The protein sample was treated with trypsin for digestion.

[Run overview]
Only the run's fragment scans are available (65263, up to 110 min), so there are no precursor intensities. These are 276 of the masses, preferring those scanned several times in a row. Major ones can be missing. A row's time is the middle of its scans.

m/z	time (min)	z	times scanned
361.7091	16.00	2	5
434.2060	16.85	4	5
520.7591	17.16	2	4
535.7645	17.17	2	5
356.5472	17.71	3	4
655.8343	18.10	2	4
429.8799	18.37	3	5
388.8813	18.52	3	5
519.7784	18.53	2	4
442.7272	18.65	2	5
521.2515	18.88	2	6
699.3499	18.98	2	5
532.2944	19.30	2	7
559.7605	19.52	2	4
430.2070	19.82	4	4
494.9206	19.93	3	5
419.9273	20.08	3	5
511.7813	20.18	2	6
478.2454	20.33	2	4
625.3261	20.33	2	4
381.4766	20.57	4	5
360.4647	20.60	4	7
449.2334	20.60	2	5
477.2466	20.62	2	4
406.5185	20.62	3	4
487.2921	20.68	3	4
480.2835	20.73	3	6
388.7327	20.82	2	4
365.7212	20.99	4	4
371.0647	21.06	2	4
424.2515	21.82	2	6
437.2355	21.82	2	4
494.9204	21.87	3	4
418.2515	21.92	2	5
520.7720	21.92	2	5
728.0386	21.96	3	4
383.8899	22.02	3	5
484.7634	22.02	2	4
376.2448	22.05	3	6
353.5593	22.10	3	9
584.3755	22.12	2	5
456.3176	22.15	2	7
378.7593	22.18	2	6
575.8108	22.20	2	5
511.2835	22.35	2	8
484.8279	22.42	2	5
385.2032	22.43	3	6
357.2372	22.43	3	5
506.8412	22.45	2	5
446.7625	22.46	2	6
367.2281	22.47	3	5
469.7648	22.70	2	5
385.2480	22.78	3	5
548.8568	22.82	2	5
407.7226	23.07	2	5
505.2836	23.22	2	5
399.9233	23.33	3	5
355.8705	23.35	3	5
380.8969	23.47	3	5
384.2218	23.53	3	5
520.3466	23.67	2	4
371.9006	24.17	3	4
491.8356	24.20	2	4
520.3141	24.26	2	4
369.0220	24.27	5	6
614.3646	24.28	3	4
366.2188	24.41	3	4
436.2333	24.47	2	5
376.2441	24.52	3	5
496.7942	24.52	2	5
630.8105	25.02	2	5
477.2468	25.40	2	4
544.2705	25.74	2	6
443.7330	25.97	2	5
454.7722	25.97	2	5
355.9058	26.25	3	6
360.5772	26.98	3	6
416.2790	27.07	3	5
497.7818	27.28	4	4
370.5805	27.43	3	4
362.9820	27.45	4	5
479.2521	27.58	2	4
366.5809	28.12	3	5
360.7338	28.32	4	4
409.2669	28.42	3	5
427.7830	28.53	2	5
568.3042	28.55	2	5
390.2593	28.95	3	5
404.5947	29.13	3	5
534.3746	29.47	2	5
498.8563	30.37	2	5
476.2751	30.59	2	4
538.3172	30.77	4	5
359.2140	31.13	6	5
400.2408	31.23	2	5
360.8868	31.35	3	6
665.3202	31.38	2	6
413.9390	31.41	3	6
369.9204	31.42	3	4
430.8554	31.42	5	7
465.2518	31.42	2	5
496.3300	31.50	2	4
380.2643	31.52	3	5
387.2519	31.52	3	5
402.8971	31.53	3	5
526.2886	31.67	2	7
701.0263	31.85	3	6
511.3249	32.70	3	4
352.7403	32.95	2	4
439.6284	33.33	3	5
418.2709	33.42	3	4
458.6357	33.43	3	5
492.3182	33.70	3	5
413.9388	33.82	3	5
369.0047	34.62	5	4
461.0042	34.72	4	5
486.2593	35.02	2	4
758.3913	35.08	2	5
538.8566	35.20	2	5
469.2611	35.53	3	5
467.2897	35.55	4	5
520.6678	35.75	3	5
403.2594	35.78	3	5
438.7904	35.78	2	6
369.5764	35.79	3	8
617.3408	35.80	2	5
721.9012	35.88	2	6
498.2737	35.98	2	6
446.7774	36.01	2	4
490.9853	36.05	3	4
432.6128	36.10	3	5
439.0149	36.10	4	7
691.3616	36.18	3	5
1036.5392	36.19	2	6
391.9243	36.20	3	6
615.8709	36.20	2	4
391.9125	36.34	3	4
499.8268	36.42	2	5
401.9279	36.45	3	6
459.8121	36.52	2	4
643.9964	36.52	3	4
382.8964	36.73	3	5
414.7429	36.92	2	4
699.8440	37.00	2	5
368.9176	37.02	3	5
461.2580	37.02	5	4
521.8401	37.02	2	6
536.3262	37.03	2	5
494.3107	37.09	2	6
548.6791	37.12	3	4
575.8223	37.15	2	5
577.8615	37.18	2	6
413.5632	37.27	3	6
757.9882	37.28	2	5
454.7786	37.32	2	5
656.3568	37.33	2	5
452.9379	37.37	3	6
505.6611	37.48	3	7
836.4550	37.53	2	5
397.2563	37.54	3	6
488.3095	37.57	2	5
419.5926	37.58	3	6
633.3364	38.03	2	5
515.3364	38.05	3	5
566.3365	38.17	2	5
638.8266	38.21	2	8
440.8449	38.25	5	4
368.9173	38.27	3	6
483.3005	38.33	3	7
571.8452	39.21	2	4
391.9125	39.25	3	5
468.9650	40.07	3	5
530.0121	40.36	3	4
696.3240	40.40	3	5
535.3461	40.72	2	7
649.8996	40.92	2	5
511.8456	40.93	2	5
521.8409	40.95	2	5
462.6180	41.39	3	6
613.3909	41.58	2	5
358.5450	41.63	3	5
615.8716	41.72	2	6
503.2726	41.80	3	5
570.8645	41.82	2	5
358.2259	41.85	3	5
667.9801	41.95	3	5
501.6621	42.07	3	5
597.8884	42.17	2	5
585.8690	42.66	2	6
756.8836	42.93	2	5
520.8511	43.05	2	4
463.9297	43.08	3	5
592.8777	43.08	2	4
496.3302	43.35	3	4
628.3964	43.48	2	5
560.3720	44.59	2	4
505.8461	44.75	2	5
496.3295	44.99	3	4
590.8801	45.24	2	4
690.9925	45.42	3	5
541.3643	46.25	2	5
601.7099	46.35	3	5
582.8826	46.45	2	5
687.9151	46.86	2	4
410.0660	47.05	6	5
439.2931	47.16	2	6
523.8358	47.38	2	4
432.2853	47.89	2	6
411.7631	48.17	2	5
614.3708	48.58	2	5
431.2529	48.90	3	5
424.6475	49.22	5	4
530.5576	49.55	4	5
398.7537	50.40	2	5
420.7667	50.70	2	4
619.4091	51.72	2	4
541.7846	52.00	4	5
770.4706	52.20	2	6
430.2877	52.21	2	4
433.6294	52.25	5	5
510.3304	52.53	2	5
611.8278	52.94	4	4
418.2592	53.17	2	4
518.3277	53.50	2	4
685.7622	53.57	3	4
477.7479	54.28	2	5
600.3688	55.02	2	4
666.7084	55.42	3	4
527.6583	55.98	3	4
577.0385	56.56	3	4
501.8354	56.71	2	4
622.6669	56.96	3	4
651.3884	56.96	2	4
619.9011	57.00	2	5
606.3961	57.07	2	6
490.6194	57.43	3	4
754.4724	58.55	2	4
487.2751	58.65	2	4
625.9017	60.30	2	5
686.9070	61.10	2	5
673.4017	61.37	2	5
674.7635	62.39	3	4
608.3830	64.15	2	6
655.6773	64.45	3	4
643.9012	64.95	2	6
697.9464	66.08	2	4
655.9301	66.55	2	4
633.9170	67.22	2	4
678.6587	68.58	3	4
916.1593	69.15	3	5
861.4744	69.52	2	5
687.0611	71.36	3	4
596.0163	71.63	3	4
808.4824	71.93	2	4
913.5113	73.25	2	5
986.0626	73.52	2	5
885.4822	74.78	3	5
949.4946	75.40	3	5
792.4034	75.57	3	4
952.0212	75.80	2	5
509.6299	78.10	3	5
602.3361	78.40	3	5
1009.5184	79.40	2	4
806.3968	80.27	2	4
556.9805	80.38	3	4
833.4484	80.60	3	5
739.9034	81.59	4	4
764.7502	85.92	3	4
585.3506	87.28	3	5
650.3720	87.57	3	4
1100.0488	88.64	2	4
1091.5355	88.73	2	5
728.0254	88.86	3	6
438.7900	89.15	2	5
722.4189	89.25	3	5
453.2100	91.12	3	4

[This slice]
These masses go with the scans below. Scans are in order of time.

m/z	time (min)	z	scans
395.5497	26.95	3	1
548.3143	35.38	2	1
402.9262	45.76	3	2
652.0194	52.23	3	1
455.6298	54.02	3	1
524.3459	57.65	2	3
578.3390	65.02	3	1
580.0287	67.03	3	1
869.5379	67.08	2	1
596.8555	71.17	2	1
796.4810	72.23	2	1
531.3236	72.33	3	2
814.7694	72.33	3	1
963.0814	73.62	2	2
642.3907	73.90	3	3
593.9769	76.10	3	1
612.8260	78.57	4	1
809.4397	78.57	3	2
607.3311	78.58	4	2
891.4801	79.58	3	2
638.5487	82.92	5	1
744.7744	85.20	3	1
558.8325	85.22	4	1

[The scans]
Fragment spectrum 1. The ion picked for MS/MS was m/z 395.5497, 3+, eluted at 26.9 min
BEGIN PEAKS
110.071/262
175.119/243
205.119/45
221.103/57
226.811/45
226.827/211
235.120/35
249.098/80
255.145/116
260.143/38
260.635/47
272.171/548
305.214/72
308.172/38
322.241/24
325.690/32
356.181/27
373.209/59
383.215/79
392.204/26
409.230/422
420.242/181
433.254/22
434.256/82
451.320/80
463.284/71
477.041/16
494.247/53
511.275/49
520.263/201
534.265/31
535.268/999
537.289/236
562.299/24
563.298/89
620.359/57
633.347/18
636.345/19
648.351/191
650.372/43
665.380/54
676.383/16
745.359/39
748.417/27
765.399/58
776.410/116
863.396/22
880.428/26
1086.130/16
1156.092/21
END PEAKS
What each peak is:
b2	535.268
y2	272.171
y3	409.230
Imm-H	110.071
y1	175.119
y4	537.289
y4-NH3	520.263
b3	648.351
b1	420.242
y2-NH3	255.145
b4	776.410
tag ion	305.214
y6	765.399
a3	620.359
y4-NH3++	260.635
y3++	205.119
y5	650.372
int. HP	235.120
y5++	325.690
a4	748.417
y3-NH3	392.204
y5-NH3	633.347
Plausible peptides:
  (tmtpro)-DDLQHPR (high)

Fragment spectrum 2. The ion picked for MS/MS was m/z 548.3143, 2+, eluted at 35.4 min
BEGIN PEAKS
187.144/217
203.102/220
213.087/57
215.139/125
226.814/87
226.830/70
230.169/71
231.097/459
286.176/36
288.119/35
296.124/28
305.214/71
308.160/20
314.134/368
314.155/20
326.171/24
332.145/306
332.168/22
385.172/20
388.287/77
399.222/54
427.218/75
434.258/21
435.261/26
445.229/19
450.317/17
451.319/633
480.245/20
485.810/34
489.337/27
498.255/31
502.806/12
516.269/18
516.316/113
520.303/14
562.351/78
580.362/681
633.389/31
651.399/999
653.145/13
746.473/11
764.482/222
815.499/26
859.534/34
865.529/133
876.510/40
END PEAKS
What each peak is:
y3	651.399
y2	580.362
y1	451.319
b2	231.097
b3-H2O	314.134
b3	332.145
y4	764.482
a2	203.102
int. TL-CO	187.144
y5	865.529
int. TL	215.139
y2-H2O	562.351
b4-H2O	427.218
tag ion	305.214
b2-H2O	213.087
int. TLA	286.176
y3-H2O	633.389
b5-H2O	498.255
b4	445.229
b5	516.269
y4-H2O	746.473
Plausible peptides:
  TETLAEK(tmtpro) (high)

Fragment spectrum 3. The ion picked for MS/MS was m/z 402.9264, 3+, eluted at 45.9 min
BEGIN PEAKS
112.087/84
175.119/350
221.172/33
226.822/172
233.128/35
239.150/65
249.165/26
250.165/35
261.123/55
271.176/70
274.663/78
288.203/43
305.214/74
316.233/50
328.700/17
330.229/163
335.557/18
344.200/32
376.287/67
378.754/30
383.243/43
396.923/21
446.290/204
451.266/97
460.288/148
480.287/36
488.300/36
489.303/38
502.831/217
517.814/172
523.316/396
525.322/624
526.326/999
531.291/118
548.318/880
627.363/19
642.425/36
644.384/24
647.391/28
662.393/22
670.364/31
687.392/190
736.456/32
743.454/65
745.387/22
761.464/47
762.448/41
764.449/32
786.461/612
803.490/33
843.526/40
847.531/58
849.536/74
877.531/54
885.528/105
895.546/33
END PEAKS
What each peak is:
y4	548.318
y6-NH3	786.461
y1	175.119
y5-NH3	687.392
b3++	330.229
b5++	460.288
y4-NH3	531.291
y3	451.266
Imm-R-NH3	112.087
y4++	274.663
tag ion	305.214
y2-NH3	271.176
a1	376.287
int. PY	261.123
y2	288.203
b3-NH3	642.425
int. PY-CO	233.128
y6	803.490
y5-NH3++	344.200
b4++	378.754
precursor-H2O+++	396.923
Plausible peptides:
  (tmtpro)-VVRPYIR (fairly high)

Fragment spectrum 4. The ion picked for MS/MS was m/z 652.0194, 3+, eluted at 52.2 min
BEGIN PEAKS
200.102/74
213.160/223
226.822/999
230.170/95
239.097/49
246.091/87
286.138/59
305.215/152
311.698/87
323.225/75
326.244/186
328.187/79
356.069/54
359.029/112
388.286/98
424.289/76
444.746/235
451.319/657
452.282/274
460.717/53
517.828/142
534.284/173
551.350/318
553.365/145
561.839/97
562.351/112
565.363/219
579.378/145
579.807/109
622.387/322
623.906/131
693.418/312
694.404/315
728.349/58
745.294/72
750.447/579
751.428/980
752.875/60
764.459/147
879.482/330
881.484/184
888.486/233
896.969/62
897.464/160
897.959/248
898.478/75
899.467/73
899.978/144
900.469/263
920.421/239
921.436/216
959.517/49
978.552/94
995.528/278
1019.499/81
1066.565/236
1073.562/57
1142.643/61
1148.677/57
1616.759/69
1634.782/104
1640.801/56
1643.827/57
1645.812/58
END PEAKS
What each peak is:
y5	751.428
y1	451.319
b4	750.447
b3	622.387
b2	551.350
y4	694.404
b6	995.528
b1	452.282
b7	1066.565
y6++	444.746
y6	888.486
b5	881.484
tag ion	305.215
y2-H2O	562.351
int. MN	246.091
a1	424.289
int. AQ	200.102
y8	1073.562
y7	959.517
Plausible peptides:
  (tmtpro)-FVAQMNAHGGGEK(tmtpro) (high)

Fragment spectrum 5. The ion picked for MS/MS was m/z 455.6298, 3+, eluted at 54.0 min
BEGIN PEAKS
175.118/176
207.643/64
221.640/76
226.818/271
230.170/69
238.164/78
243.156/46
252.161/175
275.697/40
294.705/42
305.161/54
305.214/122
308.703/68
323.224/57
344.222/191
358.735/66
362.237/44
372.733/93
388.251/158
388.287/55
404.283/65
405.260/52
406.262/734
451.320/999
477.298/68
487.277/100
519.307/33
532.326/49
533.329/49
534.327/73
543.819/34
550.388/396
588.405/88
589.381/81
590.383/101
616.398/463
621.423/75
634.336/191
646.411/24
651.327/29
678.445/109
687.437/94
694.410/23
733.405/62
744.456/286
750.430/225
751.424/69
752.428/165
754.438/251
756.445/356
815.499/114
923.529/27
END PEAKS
What each peak is:
y1	451.320
b1	406.262
b3	616.398
y2	550.388
b5	744.456
tag ion	305.214
b6	815.499
y4	678.445
b4	687.437
a3	588.405
y3	621.423
y2++	275.697
Plausible peptides:
  (tmtpro)-TPIAGAVK(tmtpro) (high)

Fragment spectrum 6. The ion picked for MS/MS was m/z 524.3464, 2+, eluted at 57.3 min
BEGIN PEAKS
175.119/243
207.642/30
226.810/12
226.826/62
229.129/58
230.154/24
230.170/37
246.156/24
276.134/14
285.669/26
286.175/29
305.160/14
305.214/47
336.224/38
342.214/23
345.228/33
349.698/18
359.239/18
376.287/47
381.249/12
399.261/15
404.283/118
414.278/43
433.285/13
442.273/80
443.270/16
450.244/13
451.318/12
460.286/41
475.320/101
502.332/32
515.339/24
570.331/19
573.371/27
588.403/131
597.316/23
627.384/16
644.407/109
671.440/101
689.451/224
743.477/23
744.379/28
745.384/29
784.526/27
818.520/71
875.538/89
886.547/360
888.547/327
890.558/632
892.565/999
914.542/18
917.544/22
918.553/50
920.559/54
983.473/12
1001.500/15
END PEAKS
What each peak is:
y1	175.119
b4	689.451
b3	588.403
b1	404.283
y6	644.407
b4-H2O	671.440
b2	475.320
y4-H2O	442.273
y2-NH3	229.129
a1	376.287
tag ion	305.214
y4	460.286
int. AIT	286.175
y5	573.371
b5-H2O	784.526
precursor-H2O++	515.339
y2	246.156
y3-NH3	342.214
y3	359.239
y6-NH3	627.384
int. AITI	399.261
Plausible peptides:
  (tmtpro)-VAITIAR (high)

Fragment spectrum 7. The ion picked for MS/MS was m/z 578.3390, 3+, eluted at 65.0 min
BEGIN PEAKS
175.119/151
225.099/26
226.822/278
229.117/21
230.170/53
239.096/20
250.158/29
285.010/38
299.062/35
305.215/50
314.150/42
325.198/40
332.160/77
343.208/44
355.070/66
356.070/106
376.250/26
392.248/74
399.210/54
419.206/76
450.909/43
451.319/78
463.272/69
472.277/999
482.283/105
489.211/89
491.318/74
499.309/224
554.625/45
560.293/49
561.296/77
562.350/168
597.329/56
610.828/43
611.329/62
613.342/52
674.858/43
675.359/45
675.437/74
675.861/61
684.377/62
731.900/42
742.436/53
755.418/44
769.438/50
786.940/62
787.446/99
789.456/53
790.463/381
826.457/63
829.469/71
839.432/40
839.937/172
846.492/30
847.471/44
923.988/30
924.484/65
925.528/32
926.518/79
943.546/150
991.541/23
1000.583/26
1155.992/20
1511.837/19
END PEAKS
What each peak is:
y8++	472.277
b5	790.463
y4	499.309
b3	562.350
y1	175.119
y8	943.546
y4-NH3	482.283
y8-NH3	926.518
int. PSF	332.160
b1	392.248
b4	675.437
b2	491.318
y7-NH3	829.469
y8-H2O++	463.272
y6-NH3	742.436
y11-NH3++	613.342
tag ion	305.215
int. PSF-H2O	314.150
int. PAR	325.198
y8-H2O	925.528
y7	846.492
y4++	250.158
int. LD	229.117
Plausible peptides:
  (tmtpro)-SVALDPSFIPARR (high)
Probable second peptide in the scan: (tmtpro)-YELHHHVQITDPAIVAAATLSHR [z=5] - y3 399.210, y6 684.377, y7 755.418, y8 826.457

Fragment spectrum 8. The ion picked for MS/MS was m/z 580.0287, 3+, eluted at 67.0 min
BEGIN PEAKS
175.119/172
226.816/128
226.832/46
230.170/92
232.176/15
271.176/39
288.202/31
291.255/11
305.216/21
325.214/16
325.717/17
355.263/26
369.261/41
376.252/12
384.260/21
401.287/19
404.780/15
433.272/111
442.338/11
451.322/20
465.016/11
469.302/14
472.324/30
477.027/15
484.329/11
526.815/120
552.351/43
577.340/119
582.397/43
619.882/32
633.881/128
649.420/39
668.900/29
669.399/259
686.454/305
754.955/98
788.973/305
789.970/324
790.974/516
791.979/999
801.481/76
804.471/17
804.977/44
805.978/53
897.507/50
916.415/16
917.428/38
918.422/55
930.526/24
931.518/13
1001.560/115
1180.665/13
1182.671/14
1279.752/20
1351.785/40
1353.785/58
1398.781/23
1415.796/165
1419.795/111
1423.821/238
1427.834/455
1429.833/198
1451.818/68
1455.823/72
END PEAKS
What each peak is:
y6	686.454
b7++	669.399
y1	175.119
b6++	633.881
b4++	526.815
b5++	577.340
y9	1001.560
y7	801.481
b1++	369.261
y2-NH3	271.176
y2	288.202
y4	472.324
y8	930.526
tag ion	305.216
y3-NH3	384.260
y3	401.287
b2++	404.780
b3++	469.302
Plausible peptides:
  (tmtpro)-K(tmtpro)AEDTLALLR (high)

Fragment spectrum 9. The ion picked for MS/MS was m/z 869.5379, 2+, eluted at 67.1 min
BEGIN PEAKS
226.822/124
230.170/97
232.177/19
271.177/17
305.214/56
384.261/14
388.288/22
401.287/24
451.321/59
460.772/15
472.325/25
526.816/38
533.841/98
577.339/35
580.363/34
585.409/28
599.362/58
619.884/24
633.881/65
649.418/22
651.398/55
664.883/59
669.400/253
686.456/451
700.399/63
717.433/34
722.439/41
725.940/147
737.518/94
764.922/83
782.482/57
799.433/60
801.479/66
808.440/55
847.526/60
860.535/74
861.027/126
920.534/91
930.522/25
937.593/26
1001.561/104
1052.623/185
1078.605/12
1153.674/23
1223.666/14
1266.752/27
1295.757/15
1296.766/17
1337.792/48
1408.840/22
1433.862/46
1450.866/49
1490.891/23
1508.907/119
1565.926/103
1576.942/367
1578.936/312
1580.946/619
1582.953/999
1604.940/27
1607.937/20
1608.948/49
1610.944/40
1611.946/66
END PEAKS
The same neutral mass as scan 8, in a different charge state and at about the same time. Shared peaks include that scan's b6++, b7++, y3, y4, y6, y7, y8 and y9.
What each peak is:
y6	686.456
b7++	669.400
b4	1052.623
b8++	725.940
precursor-NH3++	861.027
y9	1001.561
b1	737.518
precursor-H2O++	860.535
y7	801.479
b6++	633.881
b9++	782.482
tag ion	305.214
b8	1450.866
b7	1337.792
b5++	577.339
b8-NH3++	717.433
y5	585.409
b6	1266.752
b3	937.593
y4	472.325
y8	930.522
y3	401.287
b5	1153.674
y2-NH3	271.177
y3-NH3	384.261
Plausible peptides:
  (tmtpro)-K(tmtpro)AEDTLALLR (high)
Probable second peptide in the scan: (tmtpro)-K(tmtpro)ITDMMAESAPTAAEK(tmtpro) [z=3] - y1 451.321, y2 580.363, y3 651.398, y4 722.439, y6 920.534, y8 1078.605

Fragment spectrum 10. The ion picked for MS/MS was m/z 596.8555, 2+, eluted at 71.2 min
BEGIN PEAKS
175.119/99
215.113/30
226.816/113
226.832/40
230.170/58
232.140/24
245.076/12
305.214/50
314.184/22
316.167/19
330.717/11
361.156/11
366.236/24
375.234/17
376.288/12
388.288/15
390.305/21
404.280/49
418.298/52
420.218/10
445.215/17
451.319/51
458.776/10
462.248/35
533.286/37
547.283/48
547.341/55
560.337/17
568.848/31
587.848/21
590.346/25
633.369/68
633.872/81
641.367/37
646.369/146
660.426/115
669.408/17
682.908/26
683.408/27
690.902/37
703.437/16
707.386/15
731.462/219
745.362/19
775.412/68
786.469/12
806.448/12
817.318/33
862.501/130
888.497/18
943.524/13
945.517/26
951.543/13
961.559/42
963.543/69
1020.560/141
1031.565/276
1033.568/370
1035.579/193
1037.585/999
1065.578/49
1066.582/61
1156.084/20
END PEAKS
What each peak is:
b4	731.462
y6	646.369
b5	862.501
b3	660.426
y1	175.119
y7	775.412
b2	547.341
b1	418.298
tag ion	305.214
y5	533.286
y4	462.248
y2-NH3	215.113
y2	232.140
y3-NH3	314.184
a1	390.305
precursor-H2O++	587.848
int. LAM	316.167
Plausible peptides:
  (tmtpro)-LELAMVGR (high)

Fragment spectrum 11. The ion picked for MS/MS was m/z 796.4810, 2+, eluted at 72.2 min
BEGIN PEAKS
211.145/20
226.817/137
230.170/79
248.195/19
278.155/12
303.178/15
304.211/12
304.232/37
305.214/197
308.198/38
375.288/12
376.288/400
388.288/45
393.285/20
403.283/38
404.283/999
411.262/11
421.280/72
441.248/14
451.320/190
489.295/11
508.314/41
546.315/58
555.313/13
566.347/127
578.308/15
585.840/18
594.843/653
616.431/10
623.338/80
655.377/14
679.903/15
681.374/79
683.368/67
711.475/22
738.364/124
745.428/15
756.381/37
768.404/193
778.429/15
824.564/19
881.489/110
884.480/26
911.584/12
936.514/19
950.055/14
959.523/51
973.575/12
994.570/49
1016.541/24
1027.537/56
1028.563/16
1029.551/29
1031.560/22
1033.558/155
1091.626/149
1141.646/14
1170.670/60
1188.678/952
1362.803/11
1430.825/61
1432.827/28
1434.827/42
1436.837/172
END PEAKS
What each peak is:
b1	404.283
y8	1188.678
y8++	594.843
a1	376.288
tag ion	305.214
y4	768.404
y1	451.320
y7	1091.626
y2	566.347
y5	881.489
int. PPLLSD	623.338
y3	681.374
int. PPLL	421.280
y8-H2O	1170.670
y7++	546.315
y6	994.570
int. PPLLS	508.314
int. PPL	308.198
b4	711.475
int. PL	211.145
b5	824.564
y8-H2O++	585.840
y5++	441.248
b8	1141.646
b6	911.584
int. PLLS	411.262
Plausible peptides:
  (tmtpro)-VPPLLSDDK(tmtpro) (high)

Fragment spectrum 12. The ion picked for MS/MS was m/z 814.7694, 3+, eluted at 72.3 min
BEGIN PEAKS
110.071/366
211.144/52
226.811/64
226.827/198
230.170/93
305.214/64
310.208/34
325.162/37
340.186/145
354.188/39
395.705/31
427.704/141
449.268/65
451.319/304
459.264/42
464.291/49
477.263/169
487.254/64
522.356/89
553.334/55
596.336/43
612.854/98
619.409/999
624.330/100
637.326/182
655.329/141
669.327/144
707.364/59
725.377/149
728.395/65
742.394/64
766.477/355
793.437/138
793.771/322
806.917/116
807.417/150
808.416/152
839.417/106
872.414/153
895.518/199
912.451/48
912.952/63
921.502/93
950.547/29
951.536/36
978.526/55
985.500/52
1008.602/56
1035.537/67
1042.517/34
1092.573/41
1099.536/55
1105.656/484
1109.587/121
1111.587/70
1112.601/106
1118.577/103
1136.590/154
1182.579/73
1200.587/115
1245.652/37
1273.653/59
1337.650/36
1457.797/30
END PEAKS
What each peak is:
y3	619.409
y7	1105.656
Imm-H	110.071
y4	766.477
precursor-CH4SO+++ isotope	793.771
y1	451.319
y5	895.518
b2	477.263
b9-CH4SO	1136.590
b5	872.414
b5-CH4SO	808.416
b4	725.377
int. PIE	340.186
b10++	669.327
precursor-CH4SO+++	793.437
b9	1200.587
b3	624.330
y8-H2O++	612.854
b6-CH4SO	921.502
y2	522.356
b9-H2O	1182.579
b8-CH4SO	1035.537
a2	449.268
int. PIEF	487.254
tag ion	305.214
b14++ isotope	912.952
b4-H2O	707.364
b10-CH4SO	1273.653
y6	1008.602
b8	1099.536
b7-CH4SO	978.526
y7++	553.334
int. PI	211.144
b6	985.500
b14++	912.451
a3	596.336
b10	1337.650
b7	1042.517
y3++	310.208
y11	1457.797
Plausible peptides:
  (tmtpro)-GDFTM(ox)IGGTHPIEFPAK(tmtpro) (high)

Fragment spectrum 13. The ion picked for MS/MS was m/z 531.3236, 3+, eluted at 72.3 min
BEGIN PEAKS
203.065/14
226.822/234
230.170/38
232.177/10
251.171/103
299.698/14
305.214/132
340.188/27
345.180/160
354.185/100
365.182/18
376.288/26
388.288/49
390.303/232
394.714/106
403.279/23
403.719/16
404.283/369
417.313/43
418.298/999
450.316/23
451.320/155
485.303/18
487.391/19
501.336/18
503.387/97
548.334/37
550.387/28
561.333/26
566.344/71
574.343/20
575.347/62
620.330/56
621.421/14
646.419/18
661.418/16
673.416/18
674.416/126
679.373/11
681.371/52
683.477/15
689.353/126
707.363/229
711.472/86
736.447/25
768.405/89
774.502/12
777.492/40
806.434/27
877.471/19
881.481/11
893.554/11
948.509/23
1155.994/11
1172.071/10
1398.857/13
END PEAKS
Same neutral mass as scan 11, in a different charge state and at about the same time. Shared peaks include scan 11's b1, b4, y1, y2, y3, y4 and y5.
What each peak is:
b1	404.283
y1	451.320
tag ion	305.214
y4	768.405
b4	711.472
y2	566.344
y3	681.371
y2-H2O	548.334
a1	376.288
b2	501.336
a4	683.477
y5	881.481
Plausible peptides:
  (tmtpro)-VPPLLSDDK(tmtpro) (high)
Probable second peptide in the scan: (tmtpro)-GVNVLADAVK(tmtpro) [z=3] - y2 550.387, b3 575.347, y3 621.421, b4 674.416, y4 736.447

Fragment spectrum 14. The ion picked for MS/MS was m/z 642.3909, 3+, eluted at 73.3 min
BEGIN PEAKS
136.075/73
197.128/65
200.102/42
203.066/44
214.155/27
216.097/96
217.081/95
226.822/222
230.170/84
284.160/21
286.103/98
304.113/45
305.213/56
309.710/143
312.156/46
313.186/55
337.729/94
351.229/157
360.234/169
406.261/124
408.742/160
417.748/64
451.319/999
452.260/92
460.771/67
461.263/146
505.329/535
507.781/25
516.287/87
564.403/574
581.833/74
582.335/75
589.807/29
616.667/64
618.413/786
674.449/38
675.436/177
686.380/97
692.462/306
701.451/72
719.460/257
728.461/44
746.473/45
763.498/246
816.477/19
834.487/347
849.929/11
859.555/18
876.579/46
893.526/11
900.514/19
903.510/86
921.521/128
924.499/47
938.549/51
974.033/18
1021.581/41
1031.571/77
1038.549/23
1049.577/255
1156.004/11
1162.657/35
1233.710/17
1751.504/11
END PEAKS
What each peak is:
y1	451.319
b3	618.413
y2	564.403
b2	505.329
b5	834.487
y3	692.462
b4	719.460
b7	1049.577
y4	763.498
y3-NH3	675.436
b6	921.521
b1	406.261
int. TDS-H2O	286.103
int. SQ	216.097
int. TD	217.081
b6-H2O	903.510
b7-H2O	1031.571
b4-H2O	701.451
tag ion	305.213
int. QLA	313.186
y5	876.579
int. TDS	304.113
y4-NH3	746.473
int. DS	203.066
int. AQ	200.102
a7	1021.581
y3-H2O	674.449
b8	1162.657
b5-H2O	816.477
y5-NH3	859.555
a6	893.526
Plausible peptides:
  (tmtpro)-TVLTDSQLAQLK(tmtpro) (high)

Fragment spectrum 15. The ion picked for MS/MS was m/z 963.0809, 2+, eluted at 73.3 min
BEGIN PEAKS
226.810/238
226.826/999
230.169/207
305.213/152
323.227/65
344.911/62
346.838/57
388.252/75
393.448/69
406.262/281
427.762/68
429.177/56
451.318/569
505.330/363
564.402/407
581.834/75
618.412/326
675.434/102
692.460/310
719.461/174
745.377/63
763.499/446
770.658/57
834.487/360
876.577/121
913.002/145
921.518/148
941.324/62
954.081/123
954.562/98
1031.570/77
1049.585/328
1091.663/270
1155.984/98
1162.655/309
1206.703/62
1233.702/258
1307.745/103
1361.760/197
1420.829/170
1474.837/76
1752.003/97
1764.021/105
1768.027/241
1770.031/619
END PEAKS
The same neutral mass as scan 14, in a different charge state and at about the same time. Shared peaks include that scan's b6, b7, b8, y1, y2, y3, y4 and y5.
What each peak is:
y1	451.318
y4	763.499
y2	564.402
b2	505.330
b5	834.487
b7	1049.585
b3	618.412
y3	692.460
b8	1162.655
b1	406.262
y7	1091.663
b9	1233.702
b10	1361.760
b4	719.461
y10	1420.829
tag ion	305.213
b6	921.518
precursor-H2O++	954.081
y5	876.577
y9	1307.745
y3-NH3	675.434
precursor-NH3++	954.562
b7-H2O	1031.570
b11	1474.837
y8	1206.703
Plausible peptides:
  (tmtpro)-TVLTDSQLAQLK(tmtpro) (high)

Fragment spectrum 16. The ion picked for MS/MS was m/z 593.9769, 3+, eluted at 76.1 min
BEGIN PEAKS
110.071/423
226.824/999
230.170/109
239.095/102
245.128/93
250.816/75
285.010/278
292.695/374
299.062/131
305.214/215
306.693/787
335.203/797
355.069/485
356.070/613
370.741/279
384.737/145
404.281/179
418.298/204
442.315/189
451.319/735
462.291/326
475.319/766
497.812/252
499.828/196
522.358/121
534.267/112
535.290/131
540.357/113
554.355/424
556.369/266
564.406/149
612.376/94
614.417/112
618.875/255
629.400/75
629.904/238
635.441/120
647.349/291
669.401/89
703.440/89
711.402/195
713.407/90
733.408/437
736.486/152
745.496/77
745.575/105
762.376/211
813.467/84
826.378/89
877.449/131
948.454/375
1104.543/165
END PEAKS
What each peak is:
b4++	335.203
b3++	306.693
b2	475.319
Imm-H	110.071
y7-CH4SO	948.454
y5-CH4SO	647.349
tag ion	305.214
y6-CH4SO	762.376
b1	418.298
y9-CH4SO	1104.543
b5++	384.737
b7++	535.290
y4-CH4SO	534.267
b3	612.376
y6	826.378
b4	669.401
Plausible peptides:
  (tmtpro)-LGHGVWDLM(ox)FER (high)

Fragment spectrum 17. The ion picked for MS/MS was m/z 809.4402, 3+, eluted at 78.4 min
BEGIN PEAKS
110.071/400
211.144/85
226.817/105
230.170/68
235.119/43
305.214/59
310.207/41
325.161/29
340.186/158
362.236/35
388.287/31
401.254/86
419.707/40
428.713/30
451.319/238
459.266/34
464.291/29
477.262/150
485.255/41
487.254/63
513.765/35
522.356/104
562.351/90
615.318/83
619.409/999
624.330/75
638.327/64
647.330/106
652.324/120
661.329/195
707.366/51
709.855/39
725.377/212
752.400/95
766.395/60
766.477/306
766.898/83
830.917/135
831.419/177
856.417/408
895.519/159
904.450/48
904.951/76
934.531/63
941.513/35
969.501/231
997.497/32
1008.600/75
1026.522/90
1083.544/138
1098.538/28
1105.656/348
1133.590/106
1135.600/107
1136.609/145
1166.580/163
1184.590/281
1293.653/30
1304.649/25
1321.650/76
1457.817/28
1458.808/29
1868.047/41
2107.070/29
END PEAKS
Compared with scan 12, the neutral mass is about 15.99 Da lighter. The peaks in common include that scan's y2, y3, y3++, y4, y5, y6, y7 and y11. Moved by the same mass: scan 12's b5 to 856.417, b6 to 969.501, b7 to 1026.522, b8 to 1083.544, b9 to 1184.590.
What each peak is:
y3	619.409
b5	856.417
Imm-H	110.071
y7	1105.656
y4	766.477
b9	1184.590
y1	451.319
b6	969.501
b4	725.377
b10++	661.329
b13++ isotope	831.419
b9-H2O	1166.580
y5	895.519
int. PIE	340.186
b2	477.262
b8	1083.544
b13++	830.917
b10-H2O++	652.324
y2	522.356
b7	1026.522
int. PI	211.144
b12++ isotope	766.898
b10	1321.650
b14++ isotope	904.951
b3	624.330
y6	1008.600
int. PIEF	487.254
b12++	766.395
tag ion	305.214
b4-H2O	707.366
b14++	904.450
int. HP	235.119
y3++	310.207
b11++	709.855
b1	362.236
a10	1293.653
y11 isotope	1458.808
y11	1457.817
Plausible peptides:
  (tmtpro)-GDFTMIGGTHPIEFPAK(tmtpro) (high)

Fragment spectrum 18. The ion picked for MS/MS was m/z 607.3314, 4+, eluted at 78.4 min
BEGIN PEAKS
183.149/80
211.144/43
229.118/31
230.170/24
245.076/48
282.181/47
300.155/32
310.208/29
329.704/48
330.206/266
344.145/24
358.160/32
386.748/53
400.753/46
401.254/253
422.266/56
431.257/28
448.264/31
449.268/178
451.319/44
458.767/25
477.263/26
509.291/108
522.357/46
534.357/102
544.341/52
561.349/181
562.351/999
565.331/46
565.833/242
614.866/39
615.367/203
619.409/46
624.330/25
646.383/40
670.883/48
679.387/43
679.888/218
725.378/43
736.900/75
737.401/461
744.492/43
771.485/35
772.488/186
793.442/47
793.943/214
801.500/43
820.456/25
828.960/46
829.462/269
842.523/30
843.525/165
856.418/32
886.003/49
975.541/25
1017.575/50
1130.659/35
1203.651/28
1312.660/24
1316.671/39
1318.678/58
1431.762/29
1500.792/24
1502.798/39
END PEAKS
The same neutral mass as scan 17, at another charge and at about the same time. The peaks in common include that scan's b2, b3, b4, b5, y1, y2, y3 and y3++.
What each peak is:
a2	449.268
y2	522.357
y3	619.409
y1	451.319
b4	725.378
b5	856.418
y5++	448.264
y3++	310.208
b2	477.263
b3	624.330
Plausible peptides:
  (tmtpro)-GDFTMIGGTHPIEFPAK(tmtpro) (fairly high)

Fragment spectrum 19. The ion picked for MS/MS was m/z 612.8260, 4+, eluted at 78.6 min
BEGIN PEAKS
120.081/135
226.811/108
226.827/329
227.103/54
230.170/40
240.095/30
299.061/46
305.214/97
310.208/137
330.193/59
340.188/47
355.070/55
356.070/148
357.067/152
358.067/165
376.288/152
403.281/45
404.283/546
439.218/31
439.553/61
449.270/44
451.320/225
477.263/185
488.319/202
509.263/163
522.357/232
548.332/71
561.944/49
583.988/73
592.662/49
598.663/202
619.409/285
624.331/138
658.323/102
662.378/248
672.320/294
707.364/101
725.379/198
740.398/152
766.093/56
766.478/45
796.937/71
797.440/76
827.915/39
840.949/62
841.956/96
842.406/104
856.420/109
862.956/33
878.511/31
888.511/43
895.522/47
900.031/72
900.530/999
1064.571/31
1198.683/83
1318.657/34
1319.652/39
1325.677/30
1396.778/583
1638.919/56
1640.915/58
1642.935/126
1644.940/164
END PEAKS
What each peak is: no assignments
Plausible peptides: unknown

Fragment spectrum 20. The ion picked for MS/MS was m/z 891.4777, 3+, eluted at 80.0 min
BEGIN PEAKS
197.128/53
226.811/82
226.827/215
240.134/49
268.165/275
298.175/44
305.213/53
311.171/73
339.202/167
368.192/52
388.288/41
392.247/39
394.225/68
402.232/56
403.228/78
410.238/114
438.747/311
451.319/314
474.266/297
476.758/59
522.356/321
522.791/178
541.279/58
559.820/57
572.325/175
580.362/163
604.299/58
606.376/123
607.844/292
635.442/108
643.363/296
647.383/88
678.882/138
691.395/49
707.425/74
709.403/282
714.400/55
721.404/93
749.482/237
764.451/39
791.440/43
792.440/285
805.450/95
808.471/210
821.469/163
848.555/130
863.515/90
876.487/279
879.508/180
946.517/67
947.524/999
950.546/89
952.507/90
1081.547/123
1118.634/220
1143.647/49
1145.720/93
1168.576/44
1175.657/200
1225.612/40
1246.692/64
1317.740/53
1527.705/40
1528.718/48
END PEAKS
What each peak is:
y2	522.356
y1	451.319
y4	749.482
b5	821.469
y5	848.555
b3	606.376
b7	1081.547
y3	635.442
y8	1145.720
b6	952.507
b4	707.425
tag ion	305.213
b12 isotope	1528.718
int. PSL	298.175
b8	1168.576
b12	1527.705
b9	1225.612
b1	392.247
Plausible peptides:
  (tmtpro)-STLTNMESGMGNPSLVNLAK(tmtpro) (high)
Probable second peptide in the scan: (tmtpro)-WGVSAAAPVAAAAAGPAAAVEEK(tmtpro) [z=3] - y2 580.362, b3 647.383, y3 709.403, b5 805.450, y4 808.471, b6 876.487, y5 879.508, b7 947.524, y6 950.546, y8 1118.634, b9 1143.647, y9 1175.657, y10 1246.692

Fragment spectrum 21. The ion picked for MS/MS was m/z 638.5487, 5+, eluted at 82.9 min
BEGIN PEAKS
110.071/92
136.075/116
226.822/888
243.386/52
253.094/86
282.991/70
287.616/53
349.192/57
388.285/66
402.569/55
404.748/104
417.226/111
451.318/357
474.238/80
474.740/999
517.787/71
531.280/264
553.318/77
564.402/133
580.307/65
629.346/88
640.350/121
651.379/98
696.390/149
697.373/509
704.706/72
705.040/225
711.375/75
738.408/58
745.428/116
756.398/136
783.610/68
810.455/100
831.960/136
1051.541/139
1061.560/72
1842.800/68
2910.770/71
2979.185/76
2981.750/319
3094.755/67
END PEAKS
What each peak is:
b5++	474.740
y7	697.373
b6++	531.280
b3	696.390
y6	640.350
Imm-Y	136.075
b4++	417.226
y8	810.455
Imm-H	110.071
b8++	629.346
int. HD	253.094
y5	553.318
b15+++	704.706
b6	1061.560
y7++	349.192
Plausible peptides:
  (tmtpro)-EYVHDIPVYLIVHDNPGLLGSGAHLR (fairly high)

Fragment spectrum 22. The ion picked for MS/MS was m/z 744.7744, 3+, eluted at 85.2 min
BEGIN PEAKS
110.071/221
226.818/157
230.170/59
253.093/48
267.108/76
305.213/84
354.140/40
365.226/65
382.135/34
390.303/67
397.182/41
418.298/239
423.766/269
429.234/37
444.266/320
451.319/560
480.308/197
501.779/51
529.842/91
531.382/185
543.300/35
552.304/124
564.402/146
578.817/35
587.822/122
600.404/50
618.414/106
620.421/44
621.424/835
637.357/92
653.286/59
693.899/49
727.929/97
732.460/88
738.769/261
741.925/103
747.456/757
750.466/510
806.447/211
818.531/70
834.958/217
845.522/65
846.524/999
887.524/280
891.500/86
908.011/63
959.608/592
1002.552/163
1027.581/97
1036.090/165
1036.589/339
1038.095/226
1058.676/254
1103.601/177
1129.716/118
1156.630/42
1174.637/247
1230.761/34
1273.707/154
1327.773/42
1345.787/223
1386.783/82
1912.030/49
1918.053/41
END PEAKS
What each peak is:
b5	846.524
y3	621.424
b4	747.456
b6	959.608
y1	451.319
y4	750.466
y5++	444.266
y5	887.524
precursor-H2O+++	738.769
b7	1058.676
y8	1174.637
b1	418.298
b10	1345.787
Imm-H	110.071
b13++	834.958
b12++	806.447
b2	531.382
y7	1103.601
y6	1002.552
y9	1273.707
y2	564.402
y7++	552.304
y8++	587.822
b8	1129.716
b3	618.414
b11++	741.925
y9++	637.357
y4-H2O	732.460
b14++	891.500
tag ion	305.213
y10	1386.783
int. HE	267.108
a5	818.531
a1	390.303
y14++	908.011
y6++	501.779
b3-H2O	600.404
y10++	693.899
int. DH	253.093
y8-H2O	1156.630
b10-H2O	1327.773
int. TDH	354.140
int. LSEV	429.234
y7-H2O++	543.300
y8-H2O++	578.817
int. DHE	382.135
b9	1230.761
Plausible peptides:
  (tmtpro)-LLSEVIVATDHEGIK(tmtpro) (high)

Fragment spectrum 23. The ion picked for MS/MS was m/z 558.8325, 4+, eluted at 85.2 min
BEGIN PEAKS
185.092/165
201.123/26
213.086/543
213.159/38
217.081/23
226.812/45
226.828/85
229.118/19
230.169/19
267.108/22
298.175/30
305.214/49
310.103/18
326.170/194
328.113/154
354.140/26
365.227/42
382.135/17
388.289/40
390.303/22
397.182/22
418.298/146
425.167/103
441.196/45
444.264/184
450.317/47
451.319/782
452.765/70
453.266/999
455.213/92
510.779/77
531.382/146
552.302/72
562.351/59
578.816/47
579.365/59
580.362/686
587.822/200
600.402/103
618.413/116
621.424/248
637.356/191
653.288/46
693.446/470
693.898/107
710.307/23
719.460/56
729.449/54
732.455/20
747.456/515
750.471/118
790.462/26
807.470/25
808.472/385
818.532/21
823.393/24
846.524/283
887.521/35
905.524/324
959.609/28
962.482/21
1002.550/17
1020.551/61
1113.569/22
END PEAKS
Same neutral mass as scan 22, in a different charge state and at about the same time. Recurring here: that scan's y4, y5, y5++, y6, y7++, y8++, y9++ and y10++.
What each peak is:
y1	451.319
b4	747.456
b5	846.524
y3	621.424
y8++	587.822
y9++	637.356
y5++	444.264
b2	531.382
b1	418.298
y4	750.471
b3	618.413
y10++	693.898
b3-H2O	600.402
y7++	552.302
a4	719.460
b4-H2O	729.449
tag ion	305.214
y8-H2O++	578.816
y5	887.521
b6	959.609
int. TDH	354.140
a1	390.303
a5	818.532
y4-H2O	732.455
y6	1002.550
int. DHE	382.135
Plausible peptides:
  (tmtpro)-LLSEVIVATDHEGIK(tmtpro) (high)

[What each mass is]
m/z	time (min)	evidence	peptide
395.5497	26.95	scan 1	(tmtpro)-DDLQHPR
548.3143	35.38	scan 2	TETLAEK(tmtpro)
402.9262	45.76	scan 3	(tmtpro)-VVRPYIR
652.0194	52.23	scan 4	(tmtpro)-FVAQMNAHGGGEK(tmtpro)
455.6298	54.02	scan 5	(tmtpro)-TPIAGAVK(tmtpro)
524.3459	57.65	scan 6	(tmtpro)-VAITIAR
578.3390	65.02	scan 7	(tmtpro)-SVALDPSFIPARR
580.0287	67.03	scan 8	(tmtpro)-K(tmtpro)AEDTLALLR
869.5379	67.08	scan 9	(tmtpro)-K(tmtpro)AEDTLALLR
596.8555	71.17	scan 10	(tmtpro)-LELAMVGR
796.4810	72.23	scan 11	(tmtpro)-VPPLLSDDK(tmtpro)
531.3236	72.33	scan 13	(tmtpro)-VPPLLSDDK(tmtpro)
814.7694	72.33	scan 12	(tmtpro)-GDFTM(ox)IGGTHPIEFPAK(tmtpro)
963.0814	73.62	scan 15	(tmtpro)-TVLTDSQLAQLK(tmtpro)
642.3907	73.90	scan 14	(tmtpro)-TVLTDSQLAQLK(tmtpro)
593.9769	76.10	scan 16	(tmtpro)-LGHGVWDLM(ox)FER
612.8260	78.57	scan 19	unknown
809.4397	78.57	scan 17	(tmtpro)-GDFTMIGGTHPIEFPAK(tmtpro)
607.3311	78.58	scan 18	(tmtpro)-GDFTMIGGTHPIEFPAK(tmtpro)
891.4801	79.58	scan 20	(tmtpro)-STLTNMESGMGNPSLVNLAK(tmtpro)
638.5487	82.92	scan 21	(tmtpro)-EYVHDIPVYLIVHDNPGLLGSGAHLR
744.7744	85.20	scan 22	(tmtpro)-LLSEVIVATDHEGIK(tmtpro)
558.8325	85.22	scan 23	(tmtpro)-LLSEVIVATDHEGIK(tmtpro)